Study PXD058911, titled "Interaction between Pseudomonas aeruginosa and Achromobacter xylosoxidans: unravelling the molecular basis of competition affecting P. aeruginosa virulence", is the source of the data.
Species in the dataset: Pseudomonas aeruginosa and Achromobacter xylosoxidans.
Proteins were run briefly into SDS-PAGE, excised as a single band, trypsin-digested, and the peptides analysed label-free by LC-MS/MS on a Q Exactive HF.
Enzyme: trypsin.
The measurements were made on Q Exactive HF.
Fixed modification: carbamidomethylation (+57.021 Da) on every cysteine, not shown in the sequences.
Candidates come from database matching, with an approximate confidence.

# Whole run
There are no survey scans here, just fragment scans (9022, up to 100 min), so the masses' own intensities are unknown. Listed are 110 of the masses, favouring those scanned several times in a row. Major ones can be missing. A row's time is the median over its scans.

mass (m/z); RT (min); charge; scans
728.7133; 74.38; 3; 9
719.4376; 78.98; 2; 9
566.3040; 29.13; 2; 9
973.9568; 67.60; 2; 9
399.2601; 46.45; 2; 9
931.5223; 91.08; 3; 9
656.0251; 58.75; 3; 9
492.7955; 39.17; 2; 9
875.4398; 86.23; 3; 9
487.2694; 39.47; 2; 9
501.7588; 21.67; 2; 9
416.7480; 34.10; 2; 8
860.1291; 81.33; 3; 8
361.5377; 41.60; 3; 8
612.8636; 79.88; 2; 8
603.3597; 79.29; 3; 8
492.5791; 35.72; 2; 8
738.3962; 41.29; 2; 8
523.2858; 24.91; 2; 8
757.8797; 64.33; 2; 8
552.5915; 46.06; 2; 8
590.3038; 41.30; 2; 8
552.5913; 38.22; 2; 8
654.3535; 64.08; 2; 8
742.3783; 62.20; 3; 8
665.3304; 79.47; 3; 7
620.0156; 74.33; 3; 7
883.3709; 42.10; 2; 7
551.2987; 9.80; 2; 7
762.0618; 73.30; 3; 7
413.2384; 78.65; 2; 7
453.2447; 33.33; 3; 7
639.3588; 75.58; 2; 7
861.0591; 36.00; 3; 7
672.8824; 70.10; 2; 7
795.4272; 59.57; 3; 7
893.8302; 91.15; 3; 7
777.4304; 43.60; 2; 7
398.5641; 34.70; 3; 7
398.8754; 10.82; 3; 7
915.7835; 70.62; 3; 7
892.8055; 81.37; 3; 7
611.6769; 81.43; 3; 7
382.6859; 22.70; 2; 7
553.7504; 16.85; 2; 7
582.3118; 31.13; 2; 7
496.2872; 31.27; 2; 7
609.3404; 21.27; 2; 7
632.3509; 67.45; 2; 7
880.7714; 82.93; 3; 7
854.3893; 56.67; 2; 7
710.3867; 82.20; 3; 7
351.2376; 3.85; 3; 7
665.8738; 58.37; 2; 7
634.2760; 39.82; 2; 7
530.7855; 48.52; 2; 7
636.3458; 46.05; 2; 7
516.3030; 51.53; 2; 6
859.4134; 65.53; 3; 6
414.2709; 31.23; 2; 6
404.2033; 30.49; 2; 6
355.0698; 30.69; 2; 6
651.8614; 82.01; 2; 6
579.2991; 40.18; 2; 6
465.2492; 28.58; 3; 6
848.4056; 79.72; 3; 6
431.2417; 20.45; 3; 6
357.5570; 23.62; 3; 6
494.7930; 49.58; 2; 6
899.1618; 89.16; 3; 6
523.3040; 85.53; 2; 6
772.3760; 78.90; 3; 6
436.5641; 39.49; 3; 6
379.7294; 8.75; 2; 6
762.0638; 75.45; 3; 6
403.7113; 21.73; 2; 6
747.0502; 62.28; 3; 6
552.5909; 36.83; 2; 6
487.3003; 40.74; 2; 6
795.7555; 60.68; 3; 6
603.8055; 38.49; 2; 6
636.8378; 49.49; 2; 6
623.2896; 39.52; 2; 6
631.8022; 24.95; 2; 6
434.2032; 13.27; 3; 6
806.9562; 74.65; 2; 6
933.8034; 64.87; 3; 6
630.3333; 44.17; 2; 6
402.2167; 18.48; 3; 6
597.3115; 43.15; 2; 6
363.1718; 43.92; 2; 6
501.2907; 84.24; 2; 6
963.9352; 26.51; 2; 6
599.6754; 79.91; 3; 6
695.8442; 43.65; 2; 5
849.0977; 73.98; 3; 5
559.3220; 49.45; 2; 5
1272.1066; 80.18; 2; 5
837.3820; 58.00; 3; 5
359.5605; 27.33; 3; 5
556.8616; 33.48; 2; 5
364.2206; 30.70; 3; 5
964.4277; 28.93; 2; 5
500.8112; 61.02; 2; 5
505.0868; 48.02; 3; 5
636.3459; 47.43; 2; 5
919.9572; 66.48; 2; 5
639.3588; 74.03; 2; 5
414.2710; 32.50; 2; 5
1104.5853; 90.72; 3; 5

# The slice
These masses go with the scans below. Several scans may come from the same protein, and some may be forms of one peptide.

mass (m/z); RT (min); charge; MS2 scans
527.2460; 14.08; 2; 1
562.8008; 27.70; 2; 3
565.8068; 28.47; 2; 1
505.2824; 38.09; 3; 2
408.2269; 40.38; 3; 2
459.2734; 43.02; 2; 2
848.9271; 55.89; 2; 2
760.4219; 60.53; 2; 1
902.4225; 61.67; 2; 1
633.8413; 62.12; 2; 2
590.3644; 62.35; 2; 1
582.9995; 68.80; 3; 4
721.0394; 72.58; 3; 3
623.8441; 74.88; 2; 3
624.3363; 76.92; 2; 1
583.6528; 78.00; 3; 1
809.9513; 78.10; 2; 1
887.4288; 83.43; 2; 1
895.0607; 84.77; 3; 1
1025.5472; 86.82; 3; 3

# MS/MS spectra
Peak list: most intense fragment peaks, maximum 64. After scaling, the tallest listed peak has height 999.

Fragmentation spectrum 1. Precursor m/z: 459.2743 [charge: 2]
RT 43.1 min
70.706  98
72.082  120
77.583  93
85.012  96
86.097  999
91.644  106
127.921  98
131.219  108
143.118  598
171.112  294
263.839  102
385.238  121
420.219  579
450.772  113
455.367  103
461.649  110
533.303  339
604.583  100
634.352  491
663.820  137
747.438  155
Best match: GLLTISGTR, high
Identified fragments: 86.097 -> immonium L/I, 143.118 -> a2, 171.112 -> b2, 420.219 -> y4, 533.303 -> y5, 634.352 -> y6, 747.438 -> y7

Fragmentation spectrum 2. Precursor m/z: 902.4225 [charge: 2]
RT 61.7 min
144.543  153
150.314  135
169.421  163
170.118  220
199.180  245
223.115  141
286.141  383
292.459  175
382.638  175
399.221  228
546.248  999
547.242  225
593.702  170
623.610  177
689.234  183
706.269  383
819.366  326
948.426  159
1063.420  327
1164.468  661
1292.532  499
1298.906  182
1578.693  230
Best match: LLDGLQTDELCPCNR, high
Identified fragments: 199.180 -> a2, 399.221 -> b4, 546.248 -> y4, 689.234 -> y5-NH3, 706.269 -> y5, 819.366 -> y6, 1063.420 -> y8, 1164.468 -> y9, 1292.532 -> y10

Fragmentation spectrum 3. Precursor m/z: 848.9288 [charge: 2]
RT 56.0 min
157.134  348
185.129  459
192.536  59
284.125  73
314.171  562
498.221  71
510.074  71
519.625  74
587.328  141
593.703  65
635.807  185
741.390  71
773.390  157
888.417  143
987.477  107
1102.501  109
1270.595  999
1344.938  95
Best match: AIELPADVDADNVQAR, high
Identified fragments: 157.134 -> a2, 185.129 -> b2, 284.125 -> PAD internal, 314.171 -> b3, 498.221 -> PADVD internal, 587.328 -> y5, 635.807 -> y12++, 773.390 -> y7, 888.417 -> y8, 987.477 -> y9, 1102.501 -> y10, 1270.595 -> y12

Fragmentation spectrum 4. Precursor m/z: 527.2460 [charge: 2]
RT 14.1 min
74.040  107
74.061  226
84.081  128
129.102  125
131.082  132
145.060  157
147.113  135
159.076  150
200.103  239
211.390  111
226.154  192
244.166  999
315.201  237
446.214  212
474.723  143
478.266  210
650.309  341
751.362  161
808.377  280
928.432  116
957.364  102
Best match: SGTGTGDYAPK, high
Identified fragments: 74.061 -> immonium T, 84.081 -> immonium K-NH3, 129.102 -> y1-H2O, 131.082 -> GT-CO internal, 145.060 -> b2, 147.113 -> y1, 159.076 -> GT internal, 226.154 -> y2-H2O, 244.166 -> y2, 315.201 -> y3, 446.214 -> y9-H2O++, 474.723 -> y10-H2O++, 478.266 -> y4, 650.309 -> y6, 751.362 -> y7, 808.377 -> y8

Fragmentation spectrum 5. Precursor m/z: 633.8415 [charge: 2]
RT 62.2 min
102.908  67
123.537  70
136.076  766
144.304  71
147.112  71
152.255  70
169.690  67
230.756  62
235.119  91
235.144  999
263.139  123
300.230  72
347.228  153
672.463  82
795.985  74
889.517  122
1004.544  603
Best match: YVDGCLLVSIK, high
Identified fragments: 136.076 -> immonium Y, 147.112 -> y1, 235.144 -> a2, 263.139 -> b2, 347.228 -> y3, 672.463 -> y6, 889.517 -> y8, 1004.544 -> y9

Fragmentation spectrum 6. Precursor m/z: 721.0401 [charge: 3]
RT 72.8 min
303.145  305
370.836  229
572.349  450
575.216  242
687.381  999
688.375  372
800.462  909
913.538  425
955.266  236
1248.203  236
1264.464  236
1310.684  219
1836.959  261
Best match: LGHYQFGDTTGALIDQLGVR, low
Identified fragments: 572.349 -> y5, 687.381 -> y6, 800.462 -> y7, 913.538 -> y8

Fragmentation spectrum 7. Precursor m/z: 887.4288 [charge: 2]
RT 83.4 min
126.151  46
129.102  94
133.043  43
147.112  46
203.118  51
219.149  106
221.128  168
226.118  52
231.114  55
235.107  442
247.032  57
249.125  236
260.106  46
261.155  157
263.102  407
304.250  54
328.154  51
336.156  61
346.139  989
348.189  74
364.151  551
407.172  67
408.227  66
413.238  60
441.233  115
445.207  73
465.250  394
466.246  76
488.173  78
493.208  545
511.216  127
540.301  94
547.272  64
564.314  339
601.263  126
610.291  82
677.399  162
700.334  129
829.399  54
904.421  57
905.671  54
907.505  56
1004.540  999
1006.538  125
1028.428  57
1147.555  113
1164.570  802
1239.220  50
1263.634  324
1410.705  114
Best match: DFTFVCPTEIVGFNK, high
Identified fragments: 129.102 -> y1-H2O, 133.043 -> immonium C(cam), 147.112 -> y1, 221.128 -> FT-CO internal, 231.114 -> FT-H2O internal, 235.107 -> a2, 249.125 -> FT internal, 260.106 -> VC internal, 261.155 -> y2, 263.102 -> b2, 336.156 -> a3, 346.139 -> b3-H2O, 348.189 -> TFV internal, 364.151 -> b3, 407.172 -> FVC internal, 408.227 -> y3, 441.233 -> PTEI internal, 465.250 -> y4, 493.208 -> b4-H2O, 511.216 -> b4, 540.301 -> PTEIV internal, 564.314 -> y5, 610.291 -> b5, 677.399 -> y6, 1004.540 -> y9, 1147.555 -> y10-NH3, 1164.570 -> y10, 1263.634 -> y11, 1410.705 -> y12

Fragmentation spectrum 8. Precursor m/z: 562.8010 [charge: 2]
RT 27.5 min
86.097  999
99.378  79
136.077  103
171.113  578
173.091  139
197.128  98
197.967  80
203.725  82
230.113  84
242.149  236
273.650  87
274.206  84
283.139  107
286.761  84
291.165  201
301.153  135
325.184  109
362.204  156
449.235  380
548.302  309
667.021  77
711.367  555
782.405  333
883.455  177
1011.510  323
Best match: IGATAYVSASGK, high
Identified fragments: 86.097 -> immonium L/I, 136.077 -> immonium Y, 171.113 -> b2, 173.091 -> AT internal, 230.113 -> GAT internal, 242.149 -> b3, 291.165 -> y3, 301.153 -> GATA internal, 325.184 -> b4-H2O, 362.204 -> y4, 449.235 -> y5, 548.302 -> y6, 711.367 -> y7, 782.405 -> y8, 883.455 -> y9, 1011.510 -> y11

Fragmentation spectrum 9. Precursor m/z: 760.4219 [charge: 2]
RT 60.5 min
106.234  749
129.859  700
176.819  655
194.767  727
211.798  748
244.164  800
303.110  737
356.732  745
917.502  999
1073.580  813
Best match: VLYAGVSVTIDGTPK, low
Identified fragments: 244.164 -> y2, 917.502 -> y9, 1073.580 -> y11

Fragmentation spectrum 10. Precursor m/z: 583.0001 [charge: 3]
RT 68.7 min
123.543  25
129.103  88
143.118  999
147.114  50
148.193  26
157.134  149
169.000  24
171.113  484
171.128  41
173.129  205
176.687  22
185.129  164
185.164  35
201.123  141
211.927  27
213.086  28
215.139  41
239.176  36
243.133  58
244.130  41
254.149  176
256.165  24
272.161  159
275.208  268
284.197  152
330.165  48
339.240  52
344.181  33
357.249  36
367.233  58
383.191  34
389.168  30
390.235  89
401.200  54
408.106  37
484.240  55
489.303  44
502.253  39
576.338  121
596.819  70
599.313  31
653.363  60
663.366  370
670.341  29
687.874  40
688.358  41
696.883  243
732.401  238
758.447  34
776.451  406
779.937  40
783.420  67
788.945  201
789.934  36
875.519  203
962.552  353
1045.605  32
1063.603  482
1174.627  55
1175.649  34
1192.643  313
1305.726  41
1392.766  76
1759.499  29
Best match: AVLASLETSVLSSVDKK, high
Identified fragments: 129.103 -> y1-H2O, 143.118 -> a2, 147.114 -> y1, 157.134 -> LA-CO internal, 171.113 -> b2, 173.129 -> SL-CO internal, 185.129 -> LA internal, 201.123 -> SL internal, 215.139 -> LE-CO internal, 243.133 -> LE internal, 244.130 -> DK internal, 254.149 -> LAS-H2O internal, 272.161 -> LAS internal, 275.208 -> y2, 284.197 -> b3, 330.165 -> SLE internal, 344.181 -> LET internal, 389.168 -> SSVD internal, 390.235 -> y3, 401.200 -> ASLE internal, 489.303 -> y4, 576.338 -> y5, 596.819 -> y11++, 653.363 -> y12++, 663.366 -> y6, 687.874 -> y13-H2O++, 696.883 -> y13++, 732.401 -> y14++, 758.447 -> y7-H2O, 776.451 -> y7, 779.937 -> y15-H2O++, 788.945 -> y15++, 875.519 -> y8, 962.552 -> y9, 1063.603 -> y10, 1174.627 -> y11-H2O, 1192.643 -> y11, 1305.726 -> y12, 1392.766 -> y13

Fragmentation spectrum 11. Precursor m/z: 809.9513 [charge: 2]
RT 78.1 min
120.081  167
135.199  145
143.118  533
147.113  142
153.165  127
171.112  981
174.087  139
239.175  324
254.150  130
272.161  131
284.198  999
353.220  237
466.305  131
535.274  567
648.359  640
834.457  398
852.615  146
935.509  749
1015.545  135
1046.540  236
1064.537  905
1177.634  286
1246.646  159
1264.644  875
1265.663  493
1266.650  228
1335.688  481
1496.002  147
Relative to scan 10, the neutral mass is about 128.09 Da lighter. Shared peaks include that scan's b2, b3 and y1. Moved by the same mass: that scan's y6 to 535.274 (y5 here), y7 to 648.359 (y6 here), y9 to 834.457 (y8 here), y10 to 935.509 (y9 here), y11 to 1064.537 (y10 here).
Best match: AVLASLETSVLSSVDK, high
Identified fragments: 143.118 -> a2, 147.113 -> y1, 171.112 -> b2, 254.150 -> LAS-H2O internal, 272.161 -> LAS internal, 284.198 -> b3, 535.274 -> y5, 648.359 -> y6, 834.457 -> y8, 935.509 -> y9, 1046.540 -> y10-H2O, 1064.537 -> y10, 1177.634 -> y11, 1246.646 -> y12-H2O, 1264.644 -> y12, 1335.688 -> y13

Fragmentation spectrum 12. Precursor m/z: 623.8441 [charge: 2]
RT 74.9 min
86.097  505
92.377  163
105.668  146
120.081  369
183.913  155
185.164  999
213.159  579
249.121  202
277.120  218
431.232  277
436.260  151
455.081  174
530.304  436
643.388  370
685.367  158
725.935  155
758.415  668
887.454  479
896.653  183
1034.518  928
Best match: VLFEDIVNAAR, high
Identified fragments: 86.097 -> immonium L/I, 120.081 -> immonium F, 185.164 -> a2, 213.159 -> b2, 249.121 -> FE-CO internal, 277.120 -> FE internal, 431.232 -> y4, 530.304 -> y5, 643.388 -> y6, 758.415 -> y7, 887.454 -> y8, 1034.518 -> y9

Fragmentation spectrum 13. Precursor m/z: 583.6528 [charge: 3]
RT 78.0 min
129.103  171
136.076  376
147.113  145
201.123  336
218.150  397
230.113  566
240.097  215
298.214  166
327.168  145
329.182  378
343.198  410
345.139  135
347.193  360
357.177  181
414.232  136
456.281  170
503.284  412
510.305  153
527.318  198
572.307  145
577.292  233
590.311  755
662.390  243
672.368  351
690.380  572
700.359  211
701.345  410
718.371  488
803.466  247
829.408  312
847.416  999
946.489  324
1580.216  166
Best match: TQLIAYIVEQSGVEAK, high
Identified fragments: 129.103 -> y1-H2O, 136.076 -> immonium Y, 147.113 -> y1, 201.123 -> y2-NH3, 218.150 -> y2, 230.113 -> b2, 298.214 -> LIA internal, 329.182 -> y3-H2O, 343.198 -> b3, 345.139 -> EQS internal, 347.193 -> y3, 357.177 -> VEQ internal, 456.281 -> b4, 503.284 -> y5, 527.318 -> b5, 572.307 -> y6-H2O, 590.311 -> y6, 662.390 -> a6, 672.368 -> b6-H2O, 690.380 -> b6, 700.359 -> y7-H2O, 701.345 -> y7-NH3, 718.371 -> y7, 803.466 -> b7, 829.408 -> y8-H2O, 847.416 -> y8, 946.489 -> y9

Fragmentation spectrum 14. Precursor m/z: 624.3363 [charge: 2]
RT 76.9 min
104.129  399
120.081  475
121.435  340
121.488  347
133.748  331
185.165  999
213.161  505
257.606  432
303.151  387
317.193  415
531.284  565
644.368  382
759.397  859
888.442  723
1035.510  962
Against scan 12, the neutral mass is about 0.98 Da heavier. The peaks in common include that scan's b2. Shifted by that mass: scan 12's y5 to 531.284, y6 to 644.368, y7 to 759.397, y8 to 888.442, y9 to 1035.510.
Best match: VLFEDIVN[Deamidated]AAR, high
Identified fragments: 120.081 -> immonium F, 185.165 -> a2, 213.161 -> b2, 317.193 -> y3, 531.284 -> y5, 644.368 -> y6, 759.397 -> y7, 888.442 -> y8, 1035.510 -> y9

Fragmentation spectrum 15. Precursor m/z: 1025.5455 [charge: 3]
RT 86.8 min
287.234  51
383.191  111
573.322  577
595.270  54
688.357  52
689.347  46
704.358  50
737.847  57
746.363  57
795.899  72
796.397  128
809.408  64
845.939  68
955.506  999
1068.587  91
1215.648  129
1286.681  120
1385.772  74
Best match: GHFPPVNIGVSDEAAVVVAFIPGIDPDTLK, fairly high
Identified fragments: 383.191 -> PGID internal, 573.322 -> y5, 595.270 -> PGIDPD internal, 688.357 -> y6, 737.847 -> b15-NH3++, 746.363 -> b15++, 795.899 -> b16++, 796.397 -> b16++ isotope, 955.506 -> y9, 1068.587 -> y10, 1215.648 -> y11, 1286.681 -> y12, 1385.772 -> y13

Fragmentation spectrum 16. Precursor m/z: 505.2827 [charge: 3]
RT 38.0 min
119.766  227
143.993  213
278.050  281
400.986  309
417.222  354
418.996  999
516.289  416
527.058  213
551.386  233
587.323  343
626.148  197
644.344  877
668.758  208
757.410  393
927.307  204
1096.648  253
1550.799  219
Best match: LDKLTGELGAVQNR, fairly high
Identified fragments: 417.222 -> y3, 516.289 -> y4, 587.323 -> y5, 644.344 -> y6, 757.410 -> b7

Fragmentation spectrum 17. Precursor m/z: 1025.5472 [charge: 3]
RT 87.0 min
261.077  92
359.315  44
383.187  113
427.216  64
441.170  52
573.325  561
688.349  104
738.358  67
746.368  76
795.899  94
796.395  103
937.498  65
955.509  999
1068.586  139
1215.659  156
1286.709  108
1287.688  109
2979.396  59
The same precursor as scan 15 and at about the same time. The peaks in common include that scan's b15++, b16++, y5, y6, y9, y10, y11 and y12.
Best match: GHFPPVNIGVSDEAAVVVAFIPGIDPDTLK, fairly high
Identified fragments: 427.216 -> PDTL internal, 573.325 -> y5, 688.349 -> y6, 746.368 -> b15++, 795.899 -> b16++, 796.395 -> b16++ isotope, 937.498 -> y9-H2O, 955.509 -> y9, 1068.586 -> y10, 1215.659 -> y11, 1286.709 -> y12

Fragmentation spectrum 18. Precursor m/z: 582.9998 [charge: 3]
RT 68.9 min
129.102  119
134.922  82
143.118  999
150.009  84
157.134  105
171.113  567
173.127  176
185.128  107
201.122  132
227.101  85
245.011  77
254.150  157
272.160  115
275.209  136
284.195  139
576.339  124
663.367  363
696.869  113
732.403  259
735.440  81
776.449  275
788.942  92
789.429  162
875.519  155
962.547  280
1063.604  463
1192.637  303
The same precursor as scan 10 and at about the same time. Recurring here: scan 10's y6, y7, y8, y9, y10, y11, y14++ and y15++.
Best match: AVLASLETSVLSSVDKK, high
Identified fragments: 129.102 -> y1-H2O, 143.118 -> a2, 157.134 -> LA-CO internal, 171.113 -> b2, 173.127 -> SL-CO internal, 185.128 -> LA internal, 201.122 -> SL internal, 254.150 -> LAS-H2O internal, 272.160 -> LAS internal, 275.209 -> y2, 284.195 -> b3, 576.339 -> y5, 663.367 -> y6, 732.403 -> y14++, 776.449 -> y7, 788.942 -> y15++, 875.519 -> y8, 962.547 -> y9, 1063.604 -> y10, 1192.637 -> y11

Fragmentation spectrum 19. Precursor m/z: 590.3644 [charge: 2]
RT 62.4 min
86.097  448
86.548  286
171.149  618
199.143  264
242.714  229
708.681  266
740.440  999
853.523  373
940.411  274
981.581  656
Best match: VVGALGQILGPR, fairly high
Identified fragments: 86.097 -> immonium L/I, 171.149 -> a2, 199.143 -> b2, 740.440 -> y7, 853.523 -> y8, 981.581 -> y10

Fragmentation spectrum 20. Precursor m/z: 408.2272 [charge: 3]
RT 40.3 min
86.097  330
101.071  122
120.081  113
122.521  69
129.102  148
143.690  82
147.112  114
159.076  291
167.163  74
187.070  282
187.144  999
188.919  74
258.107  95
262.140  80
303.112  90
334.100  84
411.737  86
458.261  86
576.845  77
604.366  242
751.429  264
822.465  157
Best match: TLDAAFTKLDK, high
Identified fragments: 86.097 -> immonium L/I, 120.081 -> immonium F, 129.102 -> y1-H2O, 147.112 -> y1, 159.076 -> DA-CO internal, 187.070 -> DA internal, 187.144 -> a2, 258.107 -> DAA internal, 262.140 -> y2, 411.737 -> y7++, 458.261 -> TKLD internal, 604.366 -> y5, 751.429 -> y6, 822.465 -> y7

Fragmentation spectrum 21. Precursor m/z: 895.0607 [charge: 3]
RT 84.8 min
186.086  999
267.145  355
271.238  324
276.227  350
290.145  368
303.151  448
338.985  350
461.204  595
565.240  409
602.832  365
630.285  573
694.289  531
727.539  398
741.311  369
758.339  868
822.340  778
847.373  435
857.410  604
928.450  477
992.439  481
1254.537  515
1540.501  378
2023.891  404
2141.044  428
Best match: ANYPFTDTGVESFFDAVQEQM[Oxidation]DR, fairly high
Identified fragments: 186.086 -> b2, 290.145 -> y2, 461.204 -> y7++, 565.240 -> y4, 630.285 -> y5-CH4SO, 694.289 -> y5, 758.339 -> y6-CH4SO, 822.340 -> y6, 857.410 -> y7-CH4SO, 928.450 -> y8-CH4SO, 992.439 -> y8, 1254.537 -> y10

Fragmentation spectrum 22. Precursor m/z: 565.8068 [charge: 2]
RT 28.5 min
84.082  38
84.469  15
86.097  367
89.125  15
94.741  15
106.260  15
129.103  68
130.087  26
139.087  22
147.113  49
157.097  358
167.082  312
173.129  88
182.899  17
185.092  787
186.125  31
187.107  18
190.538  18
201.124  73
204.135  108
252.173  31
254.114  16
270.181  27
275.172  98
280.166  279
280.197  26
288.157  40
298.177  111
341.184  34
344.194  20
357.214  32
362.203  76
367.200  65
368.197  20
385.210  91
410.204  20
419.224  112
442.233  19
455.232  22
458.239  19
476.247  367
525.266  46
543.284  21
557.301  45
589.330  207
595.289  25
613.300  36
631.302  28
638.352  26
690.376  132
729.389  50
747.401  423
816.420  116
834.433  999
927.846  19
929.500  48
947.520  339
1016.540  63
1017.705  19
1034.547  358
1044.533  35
Best match: unknown

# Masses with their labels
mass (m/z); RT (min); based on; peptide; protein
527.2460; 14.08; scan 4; SGTGTGDYAPK; a variant or close relative of Flagellin (A0A9W5AC74)
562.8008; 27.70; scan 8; IGATAYVSASGK; Flagellin (A0A9W5AC74)
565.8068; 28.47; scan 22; no label; -
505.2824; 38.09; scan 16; LDKLTGELGAVQNR; Flagellin (A0A9W5AC74)
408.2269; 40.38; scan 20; TLDAAFTKLDK; Flagellin (A0A9W5AC74)
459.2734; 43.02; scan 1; GLLTISGTR; Heat-shock protein Hsp20 (A0A1R1JRC5)
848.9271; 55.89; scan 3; AIELPADVDADNVQAR; Heat-shock protein Hsp20 (A0A1R1JRC5)
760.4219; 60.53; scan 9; VLYAGVSVTIDGTPK (uncertain); flgL, if the peptide is right
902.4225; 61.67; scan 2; LLDGLQTDELCPCNR; Alkyl hydroperoxide reductase C (A0A0A5JL48)
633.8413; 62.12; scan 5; YVDGCLLVSIK; Heat-shock protein Hsp20 (A0A1R1JRC5)
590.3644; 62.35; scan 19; VVGALGQILGPR; rplA
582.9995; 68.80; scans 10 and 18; AVLASLETSVLSSVDKK; DNA-binding protein (A0A0D6IEE7)
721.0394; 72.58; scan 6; LGHYQFGDTTGALIDQLGVR (uncertain); Alkyl hydroperoxide reductase C (A0A0A5JL48), if the peptide is right
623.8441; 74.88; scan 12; VLFEDIVNAAR; flgL
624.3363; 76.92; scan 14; VLFEDIVN[Deamidated]AAR; flgL
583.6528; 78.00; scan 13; TQLIAYIVEQSGVEAK; DNA-binding protein (A0A0D6IEE7)
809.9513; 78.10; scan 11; AVLASLETSVLSSVDK; DNA-binding protein (A0A0D6IEE7)
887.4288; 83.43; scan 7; DFTFVCPTEIVGFNK; Alkyl hydroperoxide reductase C (A0A0A5JL48)
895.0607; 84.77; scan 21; ANYPFTDTGVESFFDAVQEQM[Oxidation]DR; Heat-shock protein Hsp20 (A0A1R1JRC5)
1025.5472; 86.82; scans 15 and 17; GHFPPVNIGVSDEAAVVVAFIPGIDPDTLK; Heat-shock protein Hsp20 (A0A1R1JRC5)

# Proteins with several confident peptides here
- Scans 1, 3, 5, 15, 17 and 21: 5 peptides of Heat-shock protein Hsp20 (BIZ92_29085, A0A1R1JRC5, Alcaligenes xylosoxydans). These scans cover residues 2-24, 41-70, 76-84 and 108-134 of its 147 residues.
- Scans 2 and 7: 2 peptides of Alkyl hydroperoxide reductase C (AL504_12335, A0A0A5JL48, Alcaligenes xylosoxydans). These scans cover residues 52-66 and 161-175 of its 182 residues. Scan 6 may belong here too.
- Scans 4, 8, 16 and 20: 4 peptides of Flagellin (O9570_25555, A0A9W5AC74, Alcaligenes xylosoxydans) or of its close relatives.
- Scans 10, 11, 13 and 18: 3 peptides of DNA-binding protein (BIZ92_22395, A0A0D6IEE7, Alcaligenes xylosoxydans). These scans cover residues 58-73 and 77-93 of its 152 residues.